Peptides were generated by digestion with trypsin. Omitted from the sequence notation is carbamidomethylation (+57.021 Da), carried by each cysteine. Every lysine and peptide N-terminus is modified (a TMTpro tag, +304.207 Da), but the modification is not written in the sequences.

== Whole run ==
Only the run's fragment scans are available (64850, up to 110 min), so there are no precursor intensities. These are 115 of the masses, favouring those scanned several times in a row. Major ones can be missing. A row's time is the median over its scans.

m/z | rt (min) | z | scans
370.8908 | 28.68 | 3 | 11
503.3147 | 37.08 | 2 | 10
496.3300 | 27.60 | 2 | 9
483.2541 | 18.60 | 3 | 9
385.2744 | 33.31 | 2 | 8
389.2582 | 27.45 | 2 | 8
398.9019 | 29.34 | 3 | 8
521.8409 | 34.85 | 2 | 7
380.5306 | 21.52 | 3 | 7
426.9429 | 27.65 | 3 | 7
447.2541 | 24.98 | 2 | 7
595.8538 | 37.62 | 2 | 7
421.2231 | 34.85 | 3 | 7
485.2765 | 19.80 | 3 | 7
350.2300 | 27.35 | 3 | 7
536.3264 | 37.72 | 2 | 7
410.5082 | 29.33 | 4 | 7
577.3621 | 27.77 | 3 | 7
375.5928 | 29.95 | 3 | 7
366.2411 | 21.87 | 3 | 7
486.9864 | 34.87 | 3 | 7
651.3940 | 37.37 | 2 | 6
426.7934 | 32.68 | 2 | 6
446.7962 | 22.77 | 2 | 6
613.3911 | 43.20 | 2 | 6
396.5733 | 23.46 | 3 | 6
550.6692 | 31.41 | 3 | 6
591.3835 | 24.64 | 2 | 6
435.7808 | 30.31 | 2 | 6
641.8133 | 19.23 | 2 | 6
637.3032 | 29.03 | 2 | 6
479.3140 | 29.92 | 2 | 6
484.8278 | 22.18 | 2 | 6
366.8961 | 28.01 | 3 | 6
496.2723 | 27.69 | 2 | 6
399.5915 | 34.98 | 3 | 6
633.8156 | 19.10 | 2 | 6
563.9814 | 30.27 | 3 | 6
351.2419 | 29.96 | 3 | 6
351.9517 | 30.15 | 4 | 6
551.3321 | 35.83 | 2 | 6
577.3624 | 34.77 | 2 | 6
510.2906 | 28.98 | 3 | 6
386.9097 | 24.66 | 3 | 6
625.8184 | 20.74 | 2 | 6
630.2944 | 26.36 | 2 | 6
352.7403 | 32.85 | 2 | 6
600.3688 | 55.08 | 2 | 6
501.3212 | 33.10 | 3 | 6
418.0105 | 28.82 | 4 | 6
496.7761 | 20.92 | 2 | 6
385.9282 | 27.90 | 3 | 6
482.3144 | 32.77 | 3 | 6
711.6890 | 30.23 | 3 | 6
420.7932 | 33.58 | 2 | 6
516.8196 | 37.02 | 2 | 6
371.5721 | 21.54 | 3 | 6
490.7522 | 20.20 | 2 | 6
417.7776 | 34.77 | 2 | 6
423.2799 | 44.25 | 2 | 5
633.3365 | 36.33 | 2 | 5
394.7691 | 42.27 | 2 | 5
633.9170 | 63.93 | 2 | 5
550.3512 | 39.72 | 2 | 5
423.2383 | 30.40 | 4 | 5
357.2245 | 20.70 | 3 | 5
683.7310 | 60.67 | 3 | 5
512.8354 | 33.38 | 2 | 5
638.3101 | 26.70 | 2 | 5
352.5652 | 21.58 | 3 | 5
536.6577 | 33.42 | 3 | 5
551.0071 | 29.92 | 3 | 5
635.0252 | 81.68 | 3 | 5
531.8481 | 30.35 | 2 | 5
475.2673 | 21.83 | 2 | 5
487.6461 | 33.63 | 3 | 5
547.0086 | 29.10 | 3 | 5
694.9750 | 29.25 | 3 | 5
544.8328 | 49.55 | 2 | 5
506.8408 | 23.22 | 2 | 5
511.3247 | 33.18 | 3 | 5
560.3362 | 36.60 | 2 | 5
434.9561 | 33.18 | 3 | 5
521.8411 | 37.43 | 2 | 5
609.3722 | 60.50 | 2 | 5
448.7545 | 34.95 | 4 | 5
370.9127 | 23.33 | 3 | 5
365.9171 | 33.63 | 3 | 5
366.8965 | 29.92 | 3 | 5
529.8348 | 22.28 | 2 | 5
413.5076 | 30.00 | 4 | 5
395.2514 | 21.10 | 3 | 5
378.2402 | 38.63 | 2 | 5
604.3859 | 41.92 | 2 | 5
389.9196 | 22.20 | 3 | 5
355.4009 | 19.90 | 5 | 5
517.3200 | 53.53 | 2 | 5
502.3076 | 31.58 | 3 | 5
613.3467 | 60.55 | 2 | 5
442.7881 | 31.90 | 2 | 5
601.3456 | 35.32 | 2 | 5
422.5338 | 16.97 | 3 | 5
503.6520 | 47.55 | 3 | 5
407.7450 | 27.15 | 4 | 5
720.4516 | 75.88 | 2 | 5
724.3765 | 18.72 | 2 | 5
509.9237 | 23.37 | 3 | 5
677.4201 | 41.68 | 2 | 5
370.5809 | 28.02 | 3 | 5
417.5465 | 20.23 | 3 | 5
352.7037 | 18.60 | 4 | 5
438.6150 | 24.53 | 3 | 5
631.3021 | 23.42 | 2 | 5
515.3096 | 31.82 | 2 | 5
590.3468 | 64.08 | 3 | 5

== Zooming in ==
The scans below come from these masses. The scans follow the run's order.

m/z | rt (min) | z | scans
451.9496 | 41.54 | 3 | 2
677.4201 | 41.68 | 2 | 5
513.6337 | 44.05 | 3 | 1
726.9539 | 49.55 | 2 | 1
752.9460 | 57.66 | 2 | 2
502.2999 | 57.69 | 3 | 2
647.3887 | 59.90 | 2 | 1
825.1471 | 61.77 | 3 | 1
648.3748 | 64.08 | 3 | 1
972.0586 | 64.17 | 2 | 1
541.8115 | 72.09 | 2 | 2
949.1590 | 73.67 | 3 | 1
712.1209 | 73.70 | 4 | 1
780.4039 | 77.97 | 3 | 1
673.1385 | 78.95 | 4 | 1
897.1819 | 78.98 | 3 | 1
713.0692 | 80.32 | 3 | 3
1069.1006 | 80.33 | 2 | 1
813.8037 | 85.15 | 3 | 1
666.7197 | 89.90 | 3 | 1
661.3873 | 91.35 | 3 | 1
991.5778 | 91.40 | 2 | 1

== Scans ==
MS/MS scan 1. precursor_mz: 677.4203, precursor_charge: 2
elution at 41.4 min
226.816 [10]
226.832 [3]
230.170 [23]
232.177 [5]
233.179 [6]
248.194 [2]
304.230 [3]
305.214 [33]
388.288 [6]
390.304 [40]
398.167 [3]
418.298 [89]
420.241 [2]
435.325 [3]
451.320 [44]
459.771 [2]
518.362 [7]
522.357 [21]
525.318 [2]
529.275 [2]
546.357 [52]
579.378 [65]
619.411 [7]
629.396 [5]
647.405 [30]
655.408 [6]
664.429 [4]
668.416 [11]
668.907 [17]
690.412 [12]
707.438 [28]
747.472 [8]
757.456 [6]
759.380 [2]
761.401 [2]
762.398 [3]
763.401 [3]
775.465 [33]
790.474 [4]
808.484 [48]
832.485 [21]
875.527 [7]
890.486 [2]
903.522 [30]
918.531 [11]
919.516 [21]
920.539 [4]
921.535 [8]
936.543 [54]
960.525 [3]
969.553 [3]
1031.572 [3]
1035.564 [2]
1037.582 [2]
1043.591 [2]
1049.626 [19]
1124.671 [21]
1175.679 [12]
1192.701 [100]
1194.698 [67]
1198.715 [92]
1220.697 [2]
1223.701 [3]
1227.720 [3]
Peptide call: IQTQGAK
Match confidence: 99%
Annotation: intact tag 305.214 | a1 390.304 | b1 418.298 | y1 451.320 | y6-H2O^2 459.771 | a2 518.362 | y2 522.357 | b2 546.357 | y3 579.378 | a3 619.411 | b3-H2O 629.396 | b3 647.405 | precursor-H2O^2 668.416 | precursor-NH3^2 668.907 | y4-NH3 690.412 | y4 707.438 | a4 747.472 | b4-H2O 757.456 | b4 775.465 | y5-H2O 790.474 | y5 808.484 | b5 832.485 | a6 875.527 | b6 903.522 | y6-H2O 918.531 | y6-NH3 919.516 | y6 936.543

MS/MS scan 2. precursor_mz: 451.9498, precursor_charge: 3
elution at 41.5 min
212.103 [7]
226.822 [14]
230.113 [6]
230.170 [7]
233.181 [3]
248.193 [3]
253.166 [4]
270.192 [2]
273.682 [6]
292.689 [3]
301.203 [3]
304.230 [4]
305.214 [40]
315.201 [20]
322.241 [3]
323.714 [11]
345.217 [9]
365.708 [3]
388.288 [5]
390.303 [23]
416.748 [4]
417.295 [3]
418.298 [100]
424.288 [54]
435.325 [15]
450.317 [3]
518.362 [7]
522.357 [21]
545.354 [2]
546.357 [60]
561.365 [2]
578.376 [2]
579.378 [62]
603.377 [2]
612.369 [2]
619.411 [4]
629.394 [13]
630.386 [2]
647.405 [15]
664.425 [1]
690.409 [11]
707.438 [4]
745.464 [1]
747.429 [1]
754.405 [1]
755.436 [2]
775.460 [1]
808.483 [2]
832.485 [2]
The same neutral mass as scan 1, at another charge and at about the same time. The peaks in common include that scan's b2, b3, b4, b5, y2, y3, y4 and y5.
Peptide call: IQTQGAK
Match confidence: 99%
Annotation: int(QT-H2O) 212.103 | int(QT) 230.113 | y2-NH3^2 253.166 | intact tag 305.214 | a1 390.303 | b1 418.298 | a2 518.362 | y2 522.357 | b2 546.357 | y3-H2O 561.365 | y3 579.378 | a3 619.411 | b3-H2O 629.394 | b3 647.405 | y4-NH3 690.409 | y4 707.438 | b4 775.460 | y5 808.483 | b5 832.485

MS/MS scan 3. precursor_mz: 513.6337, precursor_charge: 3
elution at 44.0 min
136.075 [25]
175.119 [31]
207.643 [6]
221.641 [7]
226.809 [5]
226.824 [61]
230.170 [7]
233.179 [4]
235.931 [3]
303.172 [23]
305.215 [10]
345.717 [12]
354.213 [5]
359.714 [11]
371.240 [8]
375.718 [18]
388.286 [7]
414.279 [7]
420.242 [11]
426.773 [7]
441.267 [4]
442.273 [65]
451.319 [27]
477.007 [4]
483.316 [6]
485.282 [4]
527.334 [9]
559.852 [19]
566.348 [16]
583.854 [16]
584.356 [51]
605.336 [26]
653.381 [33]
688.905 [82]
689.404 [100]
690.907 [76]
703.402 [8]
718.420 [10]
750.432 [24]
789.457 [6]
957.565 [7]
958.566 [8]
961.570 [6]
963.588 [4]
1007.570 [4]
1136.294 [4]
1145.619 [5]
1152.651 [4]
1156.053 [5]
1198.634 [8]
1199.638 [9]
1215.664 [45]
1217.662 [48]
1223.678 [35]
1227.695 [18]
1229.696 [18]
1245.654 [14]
Peptide call: HYLAPSDK
Match confidence: 99%
Annotation: imm Y 136.075 | b1^2 221.641 | b2^2 303.172 | intact tag 305.215 | b3^2 359.714 | y4^2 375.718 | a1 414.279 | b1 442.273 | y1 451.319 | y2 566.348 | b2 605.336 | y3 653.381 | b3 718.420 | y4 750.432 | b4 789.457

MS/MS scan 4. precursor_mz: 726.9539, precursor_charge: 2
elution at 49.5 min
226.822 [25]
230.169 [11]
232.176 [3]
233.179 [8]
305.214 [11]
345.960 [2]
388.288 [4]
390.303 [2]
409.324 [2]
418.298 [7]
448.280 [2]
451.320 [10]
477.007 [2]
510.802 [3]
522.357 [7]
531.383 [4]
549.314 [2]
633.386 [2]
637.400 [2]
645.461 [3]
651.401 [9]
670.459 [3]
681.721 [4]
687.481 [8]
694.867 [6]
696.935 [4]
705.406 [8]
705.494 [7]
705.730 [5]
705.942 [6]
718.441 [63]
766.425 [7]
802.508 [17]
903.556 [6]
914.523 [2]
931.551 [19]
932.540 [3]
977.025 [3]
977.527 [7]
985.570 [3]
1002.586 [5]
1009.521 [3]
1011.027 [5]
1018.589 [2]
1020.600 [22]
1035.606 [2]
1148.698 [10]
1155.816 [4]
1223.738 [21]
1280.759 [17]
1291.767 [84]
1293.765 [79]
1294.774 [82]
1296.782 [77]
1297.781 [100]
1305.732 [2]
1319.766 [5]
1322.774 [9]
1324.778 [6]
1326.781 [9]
Peptide call: LLRDEAK
Match confidence: 99%
Annotation: intact tag 305.214 | a1 390.303 | b1 418.298 | y1 451.320 | y2 522.357 | b2 531.383 | y3-H2O 633.386 | y3 651.401 | b3-NH3 670.459 | b3 687.481 | precursor-NH3^2 718.441 | y4 766.425 | b4 802.508 | a5 903.556 | b5-NH3 914.523 | b5 931.551 | b6-NH3 985.570 | b6 1002.586 | y6-NH3 1018.589 | y6 1035.606

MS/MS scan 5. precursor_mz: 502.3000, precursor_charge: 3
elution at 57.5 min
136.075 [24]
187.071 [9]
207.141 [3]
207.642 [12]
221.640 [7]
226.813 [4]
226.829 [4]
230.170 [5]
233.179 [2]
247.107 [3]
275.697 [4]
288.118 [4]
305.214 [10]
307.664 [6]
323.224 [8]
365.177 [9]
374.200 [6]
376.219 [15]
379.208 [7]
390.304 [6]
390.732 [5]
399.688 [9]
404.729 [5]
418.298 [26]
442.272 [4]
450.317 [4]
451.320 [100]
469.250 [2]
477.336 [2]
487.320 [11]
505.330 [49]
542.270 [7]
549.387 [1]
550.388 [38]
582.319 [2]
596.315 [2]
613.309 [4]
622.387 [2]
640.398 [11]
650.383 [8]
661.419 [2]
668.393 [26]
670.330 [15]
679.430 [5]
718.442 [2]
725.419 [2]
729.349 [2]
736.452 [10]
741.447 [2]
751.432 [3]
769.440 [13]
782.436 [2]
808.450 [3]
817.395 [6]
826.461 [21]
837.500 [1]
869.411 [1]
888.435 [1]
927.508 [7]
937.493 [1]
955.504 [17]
Peptide call: LSYTGEVK
Match confidence: 99%
Annotation: imm Y 136.075 | int(GE) 187.071 | y2^2 275.697 | int(TGE) 288.118 | intact tag 305.214 | a1 390.304 | b1 418.298 | y1 451.320 | a2 477.336 | b2-H2O 487.320 | b2 505.330 | y2 550.388 | a3 640.398 | b3-H2O 650.383 | y3-H2O 661.419 | b3 668.393 | y3 679.430 | y4-H2O 718.442 | y4 736.452 | a4 741.447 | b4-H2O 751.432 | b4 769.440 | b5-H2O 808.450 | b5 826.461 | y5 837.500 | a6 927.508 | b6-H2O 937.493 | b6 955.504

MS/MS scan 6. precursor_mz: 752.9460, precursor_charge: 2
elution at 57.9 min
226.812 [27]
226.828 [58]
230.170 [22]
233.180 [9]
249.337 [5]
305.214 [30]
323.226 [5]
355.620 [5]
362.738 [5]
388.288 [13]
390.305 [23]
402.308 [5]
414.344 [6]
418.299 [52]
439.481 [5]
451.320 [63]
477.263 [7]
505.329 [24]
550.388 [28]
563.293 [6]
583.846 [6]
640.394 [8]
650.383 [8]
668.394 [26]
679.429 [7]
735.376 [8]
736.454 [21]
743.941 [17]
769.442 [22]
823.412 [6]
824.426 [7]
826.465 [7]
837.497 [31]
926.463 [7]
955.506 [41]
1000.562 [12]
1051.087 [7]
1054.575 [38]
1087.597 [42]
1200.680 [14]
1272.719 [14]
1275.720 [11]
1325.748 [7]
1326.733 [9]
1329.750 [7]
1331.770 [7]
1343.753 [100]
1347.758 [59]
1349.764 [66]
Same neutral mass as scan 5, at another charge and at about the same time. Shared peaks include scan 5's b4, b5, b6, y1, y2, y3, y4 and y5.
Peptide call: LSYTGEVK
Match confidence: 99%
Annotation: intact tag 305.214 | a1 390.305 | b1 418.299 | y1 451.320 | b2 505.329 | y2 550.388 | a3 640.394 | b3-H2O 650.383 | b3 668.394 | y3 679.429 | y4 736.454 | precursor-H2O^2 743.941 | b4 769.442 | b5 826.465 | y5 837.497 | b6 955.506 | y6 1000.562 | b7 1054.575 | y7 1087.597

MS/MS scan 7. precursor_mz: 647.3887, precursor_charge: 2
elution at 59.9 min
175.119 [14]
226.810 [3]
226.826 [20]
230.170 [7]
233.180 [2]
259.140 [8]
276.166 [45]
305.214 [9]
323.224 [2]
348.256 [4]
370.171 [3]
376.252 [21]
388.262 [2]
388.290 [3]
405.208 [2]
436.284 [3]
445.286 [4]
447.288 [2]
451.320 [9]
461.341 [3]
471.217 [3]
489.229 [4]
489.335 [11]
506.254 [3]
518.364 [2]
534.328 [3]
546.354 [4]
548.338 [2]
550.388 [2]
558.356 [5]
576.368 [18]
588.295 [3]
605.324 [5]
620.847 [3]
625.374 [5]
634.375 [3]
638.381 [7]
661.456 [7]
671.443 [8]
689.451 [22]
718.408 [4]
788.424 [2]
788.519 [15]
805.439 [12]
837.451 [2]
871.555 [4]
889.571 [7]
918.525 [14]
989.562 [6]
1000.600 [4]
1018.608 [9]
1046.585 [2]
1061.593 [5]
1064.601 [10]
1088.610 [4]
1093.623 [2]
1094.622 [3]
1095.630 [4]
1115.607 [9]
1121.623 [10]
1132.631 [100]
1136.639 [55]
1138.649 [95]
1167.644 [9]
Peptide call: AISIVTETR
Match confidence: 99%
Annotation: y1 175.119 | y2-NH3 259.140 | y2 276.166 | intact tag 305.214 | a1 348.256 | b1 376.252 | y3 405.208 | a2 461.341 | y4-NH3 489.229 | b2 489.335 | y4 506.254 | b3-H2O 558.356 | b3 576.368 | y5-NH3 588.295 | y5 605.324 | precursor-H2O^2 638.381 | a4 661.456 | b4-H2O 671.443 | b4 689.451 | y6 718.408 | b5 788.519 | y7 805.439 | b6-H2O 871.555 | b6 889.571 | y8 918.525 | b7-H2O 1000.600 | b7 1018.608

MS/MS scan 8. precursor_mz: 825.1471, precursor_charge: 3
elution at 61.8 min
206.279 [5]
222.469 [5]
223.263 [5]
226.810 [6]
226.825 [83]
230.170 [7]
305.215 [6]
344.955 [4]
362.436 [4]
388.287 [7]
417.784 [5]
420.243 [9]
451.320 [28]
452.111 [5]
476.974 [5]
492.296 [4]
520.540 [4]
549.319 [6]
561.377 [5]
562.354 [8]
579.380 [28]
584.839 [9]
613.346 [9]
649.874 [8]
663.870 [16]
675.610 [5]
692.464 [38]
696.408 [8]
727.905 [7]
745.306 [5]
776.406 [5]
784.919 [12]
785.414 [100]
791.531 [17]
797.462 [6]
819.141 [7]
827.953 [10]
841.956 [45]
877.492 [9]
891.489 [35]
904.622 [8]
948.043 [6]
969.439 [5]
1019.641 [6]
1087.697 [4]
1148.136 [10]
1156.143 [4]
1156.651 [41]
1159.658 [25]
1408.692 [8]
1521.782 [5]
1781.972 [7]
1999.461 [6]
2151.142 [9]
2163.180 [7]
Peptide call: DKMNAGTQDLVIQK
Match confidence: 99%
Annotation: intact tag 305.215 | b1 420.243 | y1 451.320 | b3^2 492.296 | b4^2 549.319 | y2-NH3 562.354 | y2 579.380 | b5^2 584.839 | b6^2 613.346 | b7^2 663.870 | y3 692.464 | b8^2 727.905 | b9-H2O^2 776.406 | b9^2 785.414 | y4 791.531 | precursor-H2O^3 819.141 | b10^2 841.956 | b11^2 891.489 | y5 904.622 | b12^2 948.043 | y6 1019.641 | b11 1781.972

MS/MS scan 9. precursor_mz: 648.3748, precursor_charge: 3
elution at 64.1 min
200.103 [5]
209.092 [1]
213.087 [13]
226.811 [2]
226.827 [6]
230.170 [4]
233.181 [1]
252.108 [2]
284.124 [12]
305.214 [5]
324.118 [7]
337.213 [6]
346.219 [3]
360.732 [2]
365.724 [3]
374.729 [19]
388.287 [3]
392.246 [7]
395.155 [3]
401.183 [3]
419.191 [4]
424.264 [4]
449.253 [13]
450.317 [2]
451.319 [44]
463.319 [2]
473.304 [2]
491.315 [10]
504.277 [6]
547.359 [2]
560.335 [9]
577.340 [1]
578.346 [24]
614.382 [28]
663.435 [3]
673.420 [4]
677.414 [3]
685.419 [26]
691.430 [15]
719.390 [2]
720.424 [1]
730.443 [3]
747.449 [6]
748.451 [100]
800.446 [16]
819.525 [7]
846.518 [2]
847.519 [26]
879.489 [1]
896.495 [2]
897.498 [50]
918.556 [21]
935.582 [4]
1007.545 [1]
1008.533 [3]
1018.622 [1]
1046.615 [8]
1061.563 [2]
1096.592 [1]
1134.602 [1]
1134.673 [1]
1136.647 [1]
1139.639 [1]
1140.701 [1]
Peptide call: SVSLGVAQPDAYK
Match confidence: 99%
Annotation: int(AQ) 200.103 | int(PD) 213.087 | int(PDA) 284.124 | intact tag 305.214 | b1 392.246 | y5^2 449.253 | y1 451.319 | a2 463.319 | b2-H2O 473.304 | b2 491.315 | y6-H2O^2 504.277 | b3-H2O 560.335 | b3 578.346 | y2 614.382 | a4 663.435 | b4-H2O 673.420 | y3 685.419 | b4 691.430 | b5-H2O 730.443 | b5 748.451 | y4 800.446 | a6 819.525 | b6 847.519 | y5-H2O 879.489 | y5 897.498 | b7 918.556 | y6-H2O 1007.545 | y6-NH3 1008.533 | a8 1018.622 | b8 1046.615 | y7 1096.592

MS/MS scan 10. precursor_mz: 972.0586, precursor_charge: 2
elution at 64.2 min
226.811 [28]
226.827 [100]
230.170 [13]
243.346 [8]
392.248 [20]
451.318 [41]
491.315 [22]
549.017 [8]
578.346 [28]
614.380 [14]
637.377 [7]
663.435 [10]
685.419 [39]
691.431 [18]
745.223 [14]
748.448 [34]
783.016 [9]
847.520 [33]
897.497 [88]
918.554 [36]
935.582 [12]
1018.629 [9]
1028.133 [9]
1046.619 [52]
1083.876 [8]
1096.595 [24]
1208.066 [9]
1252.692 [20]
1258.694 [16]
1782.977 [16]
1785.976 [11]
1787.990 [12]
The same neutral mass as scan 9, in a different charge state and at about the same time. Recurring here: that scan's b6, b7, b8, y1, y2, y3, y5 and y7.
Peptide call: SVSLGVAQPDAYK
Match confidence: 99%
Annotation: b1 392.248 | y1 451.318 | b2 491.315 | b3 578.346 | y2 614.380 | a4 663.435 | y3 685.419 | b4 691.431 | b5 748.448 | b6 847.520 | y5 897.497 | b7 918.554 | b8 1046.619 | y7 1096.595 | y9 1252.692 | b10 1258.694

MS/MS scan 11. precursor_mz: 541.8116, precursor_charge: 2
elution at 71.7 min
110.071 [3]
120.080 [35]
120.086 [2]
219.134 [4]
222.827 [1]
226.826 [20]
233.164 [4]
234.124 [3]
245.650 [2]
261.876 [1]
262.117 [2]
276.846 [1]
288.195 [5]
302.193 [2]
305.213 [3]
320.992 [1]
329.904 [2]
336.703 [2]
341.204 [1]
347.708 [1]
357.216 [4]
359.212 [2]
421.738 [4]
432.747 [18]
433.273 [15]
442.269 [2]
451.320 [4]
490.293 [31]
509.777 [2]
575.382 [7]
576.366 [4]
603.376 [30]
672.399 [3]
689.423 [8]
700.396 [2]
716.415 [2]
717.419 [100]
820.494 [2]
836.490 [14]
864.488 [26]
Peptide call: QGLNFIS
Match confidence: 65%
Annotation: imm F 120.080 | y2 219.134 | int(NF-CO) 234.124 | int(NF) 262.117 | intact tag 305.213 | b1 433.273 | b2 490.293 | a3 575.382 | b3 603.376 | a4 689.423 | b4-NH3 700.396 | b4 717.419 | a5 836.490 | b5 864.488

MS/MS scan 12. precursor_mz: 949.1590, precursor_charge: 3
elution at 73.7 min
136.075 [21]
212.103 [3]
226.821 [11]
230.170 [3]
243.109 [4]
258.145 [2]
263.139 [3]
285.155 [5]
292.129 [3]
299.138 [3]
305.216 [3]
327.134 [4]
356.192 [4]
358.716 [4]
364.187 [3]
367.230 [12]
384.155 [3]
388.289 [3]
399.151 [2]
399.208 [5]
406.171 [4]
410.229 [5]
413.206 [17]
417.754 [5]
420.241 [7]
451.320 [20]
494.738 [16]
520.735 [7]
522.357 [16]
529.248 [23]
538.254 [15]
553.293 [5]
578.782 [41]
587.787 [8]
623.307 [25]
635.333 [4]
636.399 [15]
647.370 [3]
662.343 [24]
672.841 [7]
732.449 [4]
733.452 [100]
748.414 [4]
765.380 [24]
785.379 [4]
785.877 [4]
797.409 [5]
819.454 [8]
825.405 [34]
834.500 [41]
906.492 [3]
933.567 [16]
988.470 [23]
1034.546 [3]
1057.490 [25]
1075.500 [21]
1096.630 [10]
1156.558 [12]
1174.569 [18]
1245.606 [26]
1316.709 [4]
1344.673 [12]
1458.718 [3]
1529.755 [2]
Peptide call: DQNYYSVAVNAGYYVTPNAK
Match confidence: 99%
Annotation: imm Y 136.075 | int(PN) 212.103 | int(QN) 243.109 | int(SVA) 258.145 | int(YV) 263.139 | int(AVN) 285.155 | int(AGY) 292.129 | int(YY-CO) 299.138 | intact tag 305.216 | int(YY) 327.134 | int(AVNA) 356.192 | y4-NH3^2 358.716 | int(YVT) 364.187 | y4^2 367.230 | int(GYY) 384.155 | int(QNY) 406.171 | y5^2 417.754 | b1 420.241 | y1 451.320 | y2 522.357 | y3 636.399 | b3 662.343 | y4 733.452 | a4 797.409 | b4 825.405 | y5 834.500 | y6 933.567 | b5 988.470 | b6-H2O 1057.490 | b6 1075.500 | y7 1096.630 | b7-H2O 1156.558 | b7 1174.569 | b8 1245.606 | y9 1316.709 | b9 1344.673 | b10 1458.718 | b11 1529.755

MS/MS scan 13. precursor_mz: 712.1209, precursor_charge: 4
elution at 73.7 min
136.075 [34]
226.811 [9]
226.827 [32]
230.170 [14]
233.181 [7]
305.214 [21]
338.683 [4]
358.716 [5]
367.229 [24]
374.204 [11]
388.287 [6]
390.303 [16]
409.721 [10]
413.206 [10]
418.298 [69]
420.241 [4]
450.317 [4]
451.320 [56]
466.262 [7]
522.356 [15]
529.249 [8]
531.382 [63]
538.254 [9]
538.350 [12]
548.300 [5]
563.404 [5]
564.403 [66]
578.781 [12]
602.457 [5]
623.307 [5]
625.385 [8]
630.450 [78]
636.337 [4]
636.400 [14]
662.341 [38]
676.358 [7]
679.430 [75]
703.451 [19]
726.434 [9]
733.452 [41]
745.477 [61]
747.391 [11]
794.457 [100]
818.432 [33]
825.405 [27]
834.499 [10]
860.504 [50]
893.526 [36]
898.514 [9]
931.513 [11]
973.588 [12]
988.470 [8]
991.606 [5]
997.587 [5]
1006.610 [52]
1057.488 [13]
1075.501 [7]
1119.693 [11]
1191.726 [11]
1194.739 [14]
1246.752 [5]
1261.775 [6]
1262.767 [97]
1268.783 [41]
Same neutral mass as scan 12, at another charge and at about the same time. Shared peaks include that scan's b5, b6, y1, y2, y3, y4, y4^2 and y5.
Peptide call: DQNYYSVAVNAGYYVTPNAK
Match confidence: 99%
Annotation: imm Y 136.075 | intact tag 305.214 | y4-NH3^2 358.716 | y4^2 367.229 | b1 420.241 | y1 451.320 | y2 522.356 | b2 548.300 | y3 636.400 | b3 662.341 | y4 733.452 | b4 825.405 | y5 834.499 | b5 988.470 | b6-H2O 1057.488 | b6 1075.501

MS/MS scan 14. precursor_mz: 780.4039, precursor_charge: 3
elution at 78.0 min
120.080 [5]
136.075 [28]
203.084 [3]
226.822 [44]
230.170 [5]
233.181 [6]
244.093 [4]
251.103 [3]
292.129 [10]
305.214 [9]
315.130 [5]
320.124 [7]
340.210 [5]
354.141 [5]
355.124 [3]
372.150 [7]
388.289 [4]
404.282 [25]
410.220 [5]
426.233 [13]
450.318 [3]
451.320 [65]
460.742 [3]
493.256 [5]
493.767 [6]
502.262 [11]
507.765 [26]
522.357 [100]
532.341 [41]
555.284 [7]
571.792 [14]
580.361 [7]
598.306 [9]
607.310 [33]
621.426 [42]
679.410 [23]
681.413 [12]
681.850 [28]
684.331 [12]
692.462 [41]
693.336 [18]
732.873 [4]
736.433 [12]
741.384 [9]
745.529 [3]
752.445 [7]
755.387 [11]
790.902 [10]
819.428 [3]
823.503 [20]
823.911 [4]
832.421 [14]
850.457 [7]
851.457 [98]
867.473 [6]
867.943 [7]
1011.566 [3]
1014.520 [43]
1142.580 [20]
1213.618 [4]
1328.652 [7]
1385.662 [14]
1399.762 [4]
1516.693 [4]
Peptide call: VQFGDYQAN(+0.98)GMMAVAK
Match confidence: 99%
Annotation: imm F 120.080 | imm Y 136.075 | int(MA) 203.084 | int(AN(+0.98)G) 244.093 | int(YQ) 292.129 | intact tag 305.214 | int(QAN(+0.98)) 315.130 | int(FGD) 320.124 | int(QAN(+0.98)G) 372.150 | b1 404.282 | y1 451.320 | y2 522.357 | b2 532.341 | y8-NH3^2 555.284 | y3 621.426 | b3 679.410 | y4 692.462 | b4 736.433 | y5 823.503 | b5 851.457 | y7 1011.566 | b6 1014.520 | b7 1142.580 | b8 1213.618 | b9 1328.652 | b10 1385.662 | b11 1516.693

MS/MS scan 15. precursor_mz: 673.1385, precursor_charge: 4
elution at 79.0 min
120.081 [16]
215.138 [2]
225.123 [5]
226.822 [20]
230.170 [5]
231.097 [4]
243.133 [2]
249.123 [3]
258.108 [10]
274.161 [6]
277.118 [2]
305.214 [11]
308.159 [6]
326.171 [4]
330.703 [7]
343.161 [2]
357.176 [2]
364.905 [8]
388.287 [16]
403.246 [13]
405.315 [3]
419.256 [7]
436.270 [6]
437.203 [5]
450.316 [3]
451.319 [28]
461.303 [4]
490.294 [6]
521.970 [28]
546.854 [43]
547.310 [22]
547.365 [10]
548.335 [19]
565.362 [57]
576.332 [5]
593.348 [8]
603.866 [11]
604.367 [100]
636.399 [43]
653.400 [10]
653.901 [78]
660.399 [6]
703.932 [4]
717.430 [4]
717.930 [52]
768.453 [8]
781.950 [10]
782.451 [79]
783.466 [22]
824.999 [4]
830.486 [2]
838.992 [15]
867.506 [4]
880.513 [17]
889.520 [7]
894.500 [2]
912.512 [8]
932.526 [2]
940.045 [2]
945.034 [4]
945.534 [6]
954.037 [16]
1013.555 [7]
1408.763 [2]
Peptide call: NAGLKDVQELTEFANK
Match confidence: 99%
Annotation: imm F 120.081 | int(LT) 215.138 | int(EL-H2O) 225.123 | int(TE) 231.097 | int(EL) 243.133 | int(EF-CO) 249.123 | int(QE) 258.108 | int(EF) 277.118 | intact tag 305.214 | int(DVQ) 343.161 | int(VQE) 357.176 | b1 419.256 | y1 451.319 | b2 490.294 | b5^2 546.854 | b3 547.310 | y2-NH3 548.335 | y2 565.362 | b6^2 604.367 | y3 636.399 | b7^2 653.901 | b4 660.399 | b8^2 717.930 | b9^2 782.451 | y4 783.466 | b10-NH3^2 830.486 | b10^2 838.992 | b11-H2O^2 880.513 | b11^2 889.520 | y5-H2O 894.500 | y5 912.512 | b12-H2O^2 945.034 | b12-H2O^2 M+1 945.534 | b12^2 954.037 | y6 1013.555

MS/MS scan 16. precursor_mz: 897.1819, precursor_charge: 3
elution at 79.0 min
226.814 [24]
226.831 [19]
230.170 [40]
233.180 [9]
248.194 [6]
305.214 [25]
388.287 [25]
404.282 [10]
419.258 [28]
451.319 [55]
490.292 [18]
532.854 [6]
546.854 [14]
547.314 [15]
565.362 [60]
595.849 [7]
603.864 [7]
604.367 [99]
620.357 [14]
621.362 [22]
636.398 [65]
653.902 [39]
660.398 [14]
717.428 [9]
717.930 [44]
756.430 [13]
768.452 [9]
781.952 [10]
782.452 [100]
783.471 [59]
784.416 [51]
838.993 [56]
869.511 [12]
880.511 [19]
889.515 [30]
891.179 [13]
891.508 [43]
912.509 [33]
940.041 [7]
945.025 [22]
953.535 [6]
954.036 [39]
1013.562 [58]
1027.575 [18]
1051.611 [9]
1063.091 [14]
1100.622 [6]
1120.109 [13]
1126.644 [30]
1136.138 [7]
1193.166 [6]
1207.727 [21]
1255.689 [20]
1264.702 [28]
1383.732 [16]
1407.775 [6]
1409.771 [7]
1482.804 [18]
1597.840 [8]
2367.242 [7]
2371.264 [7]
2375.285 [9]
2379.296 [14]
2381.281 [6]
Same neutral mass as scan 15, in a different charge state and at about the same time. The peaks in common include scan 15's b11^2, b12^2, y1, y2, y3, y4, y5 and y6.
Peptide call: NAGLKDVQELTEFANK
Match confidence: 99%
Annotation: intact tag 305.214 | b1 419.258 | y1 451.319 | b2 490.292 | b5^2 546.854 | b3 547.314 | y2 565.362 | b6-NH3^2 595.849 | b6^2 604.367 | y3 636.398 | b7^2 653.902 | b4 660.398 | b8^2 717.930 | b9^2 782.452 | y4 783.471 | b10^2 838.993 | b11-H2O^2 880.511 | b11^2 889.515 | precursor-H2O^3 891.179 | precursor-NH3^3 891.508 | y5 912.509 | b12-H2O^2 945.025 | b12^2 954.036 | y6 1013.562 | b13^2 1027.575 | b14^2 1063.091 | y14^2 1100.622 | b15^2 1120.109 | y7 1126.644 | y15^2 1136.138 | b6 1207.727 | y8 1255.689 | y9 1383.732 | y10 1482.804 | y11 1597.840

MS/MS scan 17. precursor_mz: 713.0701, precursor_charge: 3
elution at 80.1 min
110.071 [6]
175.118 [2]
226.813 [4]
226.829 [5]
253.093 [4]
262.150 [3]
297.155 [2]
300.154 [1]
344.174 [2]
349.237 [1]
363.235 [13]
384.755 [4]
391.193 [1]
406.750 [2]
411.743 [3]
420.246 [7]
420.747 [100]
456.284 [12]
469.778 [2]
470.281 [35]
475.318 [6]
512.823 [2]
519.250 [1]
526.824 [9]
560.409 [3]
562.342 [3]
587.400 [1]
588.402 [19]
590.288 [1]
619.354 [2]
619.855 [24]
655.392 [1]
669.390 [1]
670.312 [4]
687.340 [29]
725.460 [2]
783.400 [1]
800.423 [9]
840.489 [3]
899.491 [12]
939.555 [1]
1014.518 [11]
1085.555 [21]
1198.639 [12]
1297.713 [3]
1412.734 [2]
Peptide call: LGIHDVIADVIPAQESR
Match confidence: 99%
Annotation: imm H 110.071 | y1 175.118 | int(HD) 253.093 | y2 262.150 | int(PAQ) 297.155 | int(IAD) 300.154 | y6^2 344.174 | b4^2 363.235 | y3 391.193 | b5-H2O^2 411.743 | b5^2 420.747 | b6^2 470.281 | b2 475.318 | y4 519.250 | b7^2 526.824 | a3 560.409 | b8^2 562.342 | b3 588.402 | y5 590.288 | b9^2 619.855 | b10^2 669.390 | y6-NH3 670.312 | y6 687.340 | b4 725.460 | y7-NH3 783.400 | y7 800.423 | b5 840.489 | y8 899.491 | b6 939.555 | y9 1014.518 | y10 1085.555 | y11 1198.639 | y12 1297.713 | y13 1412.734

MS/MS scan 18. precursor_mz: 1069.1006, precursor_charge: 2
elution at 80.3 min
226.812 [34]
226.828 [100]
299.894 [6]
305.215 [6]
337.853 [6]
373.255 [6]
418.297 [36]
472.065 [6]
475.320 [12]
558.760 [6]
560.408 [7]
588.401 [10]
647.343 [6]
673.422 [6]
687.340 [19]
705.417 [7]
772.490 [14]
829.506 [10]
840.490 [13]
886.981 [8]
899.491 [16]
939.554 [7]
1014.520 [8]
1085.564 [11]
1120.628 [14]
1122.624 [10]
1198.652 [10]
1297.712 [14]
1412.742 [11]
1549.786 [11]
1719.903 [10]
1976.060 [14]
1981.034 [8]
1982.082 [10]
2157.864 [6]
Same neutral mass as scan 17, at another charge and at about the same time. The peaks in common include that scan's b6, y6, y8, y9, y10, y11, y12 and y13.
Peptide call: LGIHDVIADVIPAQESR
Match confidence: 99%
Annotation: intact tag 305.215 | b1 418.297 | b2 475.320 | a3 560.408 | b3 588.401 | y6 687.340 | b5 840.490 | y8 899.491 | b6 939.554 | y9 1014.520 | y10 1085.564 | y11 1198.652 | y12 1297.712 | y13 1412.742 | y14 1549.786 | y16 1719.903

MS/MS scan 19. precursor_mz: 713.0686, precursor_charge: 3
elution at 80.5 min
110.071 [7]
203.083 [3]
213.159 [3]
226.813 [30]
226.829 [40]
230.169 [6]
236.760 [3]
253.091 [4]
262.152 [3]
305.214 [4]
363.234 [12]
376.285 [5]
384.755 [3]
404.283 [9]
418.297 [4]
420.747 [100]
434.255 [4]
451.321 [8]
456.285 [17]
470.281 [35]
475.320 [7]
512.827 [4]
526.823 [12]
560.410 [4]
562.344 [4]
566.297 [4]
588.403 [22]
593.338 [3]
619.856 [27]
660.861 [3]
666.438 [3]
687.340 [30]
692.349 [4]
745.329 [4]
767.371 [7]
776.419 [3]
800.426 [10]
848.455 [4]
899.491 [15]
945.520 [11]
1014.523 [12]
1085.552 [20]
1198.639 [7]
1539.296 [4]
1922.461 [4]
The same neutral mass as scan 18, at another charge and at about the same time. The peaks in common include that scan's b1, b2, b3, y6, y8, y9, y10 and y11.
Peptide call: LGIHDVIADVIPAQESR
Match confidence: 99%
Annotation: imm H 110.071 | int(VI) 213.159 | int(HD) 253.091 | y2 262.152 | intact tag 305.214 | b4^2 363.234 | b1 418.297 | b5^2 420.747 | b6^2 470.281 | b2 475.320 | b7^2 526.823 | a3 560.410 | b8^2 562.344 | b3 588.403 | b9^2 619.856 | y6 687.340 | y7 800.426 | y8 899.491 | y9 1014.523 | y10 1085.552 | y11 1198.639

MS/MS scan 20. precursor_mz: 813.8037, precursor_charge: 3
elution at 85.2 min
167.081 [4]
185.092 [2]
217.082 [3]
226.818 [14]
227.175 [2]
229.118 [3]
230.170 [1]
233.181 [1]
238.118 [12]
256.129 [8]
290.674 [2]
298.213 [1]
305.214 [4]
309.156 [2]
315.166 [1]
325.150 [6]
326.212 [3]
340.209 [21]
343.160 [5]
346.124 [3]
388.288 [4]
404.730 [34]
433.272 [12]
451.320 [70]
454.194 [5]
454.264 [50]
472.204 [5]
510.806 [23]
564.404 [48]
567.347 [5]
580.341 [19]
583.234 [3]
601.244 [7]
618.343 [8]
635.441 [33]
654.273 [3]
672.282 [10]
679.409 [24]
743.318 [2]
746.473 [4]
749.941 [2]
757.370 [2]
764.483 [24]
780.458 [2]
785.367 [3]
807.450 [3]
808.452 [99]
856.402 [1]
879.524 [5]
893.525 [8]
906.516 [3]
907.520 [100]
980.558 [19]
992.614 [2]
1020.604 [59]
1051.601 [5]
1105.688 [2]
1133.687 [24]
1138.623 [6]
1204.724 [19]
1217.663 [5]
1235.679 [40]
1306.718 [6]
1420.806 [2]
Peptide call: QFVEVIIAPSASEEALK
Match confidence: 99%
Annotation: int(PS-H2O) 167.081 | int(PS) 185.092 | int(SE) 217.082 | int(II) 227.175 | int(VE) 229.118 | int(APS-H2O) 238.118 | int(APS) 256.129 | int(IIA) 298.213 | intact tag 305.214 | int(PSAS) 343.160 | int(SEE) 346.124 | b1 433.272 | y1 451.320 | int(PSASE) 472.204 | y2 564.404 | b2 580.341 | int(PSASEE) 601.244 | y9^2 618.343 | y3 635.441 | b3 679.409 | y4-H2O 746.473 | y4 764.483 | a4 780.458 | b4 808.452 | a5 879.524 | y5 893.525 | b5 907.520 | y6 980.558 | a6 992.614 | b6 1020.604 | y7 1051.601 | a7 1105.688 | b7 1133.687 | y8 1138.623 | b8 1204.724 | y9-H2O 1217.663 | y9 1235.679 | y10 1306.718

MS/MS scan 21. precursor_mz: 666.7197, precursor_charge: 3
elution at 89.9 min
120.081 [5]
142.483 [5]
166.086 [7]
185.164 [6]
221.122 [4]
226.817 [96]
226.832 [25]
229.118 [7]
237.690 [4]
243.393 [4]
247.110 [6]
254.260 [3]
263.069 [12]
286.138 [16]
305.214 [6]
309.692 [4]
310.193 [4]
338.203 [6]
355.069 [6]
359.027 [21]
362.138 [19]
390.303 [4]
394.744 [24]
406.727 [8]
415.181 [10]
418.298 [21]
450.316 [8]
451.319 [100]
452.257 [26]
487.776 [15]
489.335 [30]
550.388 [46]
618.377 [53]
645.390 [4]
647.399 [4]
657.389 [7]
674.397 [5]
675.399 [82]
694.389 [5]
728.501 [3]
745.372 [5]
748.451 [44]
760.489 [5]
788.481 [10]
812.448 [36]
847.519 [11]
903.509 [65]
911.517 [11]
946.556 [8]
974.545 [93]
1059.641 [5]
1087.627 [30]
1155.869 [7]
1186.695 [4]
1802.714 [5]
Peptide call: LAEGLDALVM(+15.99)DVK
Match confidence: 99%
Annotation: int(LD) 229.118 | int(VM(+15.99)) 247.110 | int(M(+15.99)D) 263.069 | int(GLD) 286.138 | intact tag 305.214 | int(VM(+15.99)D) 362.138 | a1 390.303 | y4^2 406.727 | int(EGLD) 415.181 | b1 418.298 | y1 451.319 | b2 489.335 | y2 550.388 | b3 618.377 | precursor-CH4SO^3 645.390 | y3-H2O 647.399 | b4-H2O 657.389 | b4 675.399 | y4-CH4SO 748.451 | a5 760.489 | b5 788.481 | y4 812.448 | y5-CH4SO 847.519 | b6 903.509 | y5 911.517 | a7 946.556 | b7 974.545 | a8 1059.641 | b8 1087.627 | b9 1186.695

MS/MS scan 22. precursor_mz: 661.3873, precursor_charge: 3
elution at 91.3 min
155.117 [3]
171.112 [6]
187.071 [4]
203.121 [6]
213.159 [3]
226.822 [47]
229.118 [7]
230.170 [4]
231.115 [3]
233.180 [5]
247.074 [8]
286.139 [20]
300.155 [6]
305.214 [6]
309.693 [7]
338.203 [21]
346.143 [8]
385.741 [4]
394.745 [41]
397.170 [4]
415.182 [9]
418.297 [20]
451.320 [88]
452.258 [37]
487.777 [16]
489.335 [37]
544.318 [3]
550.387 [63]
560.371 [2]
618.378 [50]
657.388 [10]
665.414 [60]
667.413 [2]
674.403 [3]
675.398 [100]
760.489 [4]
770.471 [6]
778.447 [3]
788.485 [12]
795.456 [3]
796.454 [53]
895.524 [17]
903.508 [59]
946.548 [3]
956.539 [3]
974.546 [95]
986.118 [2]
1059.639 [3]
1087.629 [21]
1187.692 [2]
Compared with scan 21, the neutral mass is about 16.00 Da lighter. Recurring here: scan 21's b3, b4, b5, b6, b7, b8, y1 and y2. Moved by the same mass: that scan's y4 to 796.454, y5 to 895.524.
Peptide call: LAEGLDALVMDVK
Match confidence: 99%
Annotation: int(GL) 171.112 | int(EG) 187.071 | int(VM-CO) 203.121 | int(LV) 213.159 | int(LD) 229.118 | int(VM) 231.115 | int(MD) 247.074 | int(GLD) 286.139 | int(EGL) 300.155 | intact tag 305.214 | int(VMD) 346.143 | int(EGLD) 415.182 | b1 418.297 | y1 451.320 | b2 489.335 | y2 550.387 | b3 618.378 | b4-H2O 657.388 | y3 665.414 | b4 675.398 | a5 760.489 | b5-H2O 770.471 | y4-H2O 778.447 | b5 788.485 | y4 796.454 | y5 895.524 | b6 903.508 | a7 946.548 | b7-H2O 956.539 | b7 974.546 | a8 1059.639 | b8 1087.629

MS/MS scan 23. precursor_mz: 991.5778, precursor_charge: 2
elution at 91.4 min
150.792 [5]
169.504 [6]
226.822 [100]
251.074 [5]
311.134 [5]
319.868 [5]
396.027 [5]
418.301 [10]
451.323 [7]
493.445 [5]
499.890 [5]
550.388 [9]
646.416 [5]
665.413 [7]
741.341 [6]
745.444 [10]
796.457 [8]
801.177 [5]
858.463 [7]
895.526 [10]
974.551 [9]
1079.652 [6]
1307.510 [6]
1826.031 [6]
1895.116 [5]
Same neutral mass as scan 22, in a different charge state and at about the same time. The peaks in common include scan 22's b1, b7, y1, y2, y3, y4 and y5.
Peptide call: LAEGLDALVMDVK
Match confidence: 99%
Annotation: b1 418.301 | y1 451.323 | y2 550.388 | y3 665.413 | y4 796.457 | y5 895.526 | b7 974.551 | y7 1079.652

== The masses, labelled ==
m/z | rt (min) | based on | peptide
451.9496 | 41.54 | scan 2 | IQTQGAK
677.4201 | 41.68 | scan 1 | IQTQGAK
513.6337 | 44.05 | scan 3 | HYLAPSDK
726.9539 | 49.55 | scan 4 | LLRDEAK
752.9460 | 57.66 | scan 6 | LSYTGEVK
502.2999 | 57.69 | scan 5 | LSYTGEVK
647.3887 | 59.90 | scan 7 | AISIVTETR
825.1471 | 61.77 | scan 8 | DKMNAGTQDLVIQK
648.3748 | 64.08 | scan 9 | SVSLGVAQPDAYK
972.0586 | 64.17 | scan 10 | SVSLGVAQPDAYK
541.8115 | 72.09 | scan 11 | QGLNFIS (uncertain)
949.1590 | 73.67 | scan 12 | DQNYYSVAVNAGYYVTPNAK
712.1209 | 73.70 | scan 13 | DQNYYSVAVNAGYYVTPNAK
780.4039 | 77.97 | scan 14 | VQFGDYQAN(+0.98)GMMAVAK
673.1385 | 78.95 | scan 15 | NAGLKDVQELTEFANK
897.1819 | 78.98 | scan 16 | NAGLKDVQELTEFANK
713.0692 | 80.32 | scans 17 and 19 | LGIHDVIADVIPAQESR
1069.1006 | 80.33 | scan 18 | LGIHDVIADVIPAQESR
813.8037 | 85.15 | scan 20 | QFVEVIIAPSASEEALK
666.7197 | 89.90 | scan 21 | LAEGLDALVM(+15.99)DVK
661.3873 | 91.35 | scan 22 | LAEGLDALVMDVK
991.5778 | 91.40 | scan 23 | LAEGLDALVMDVK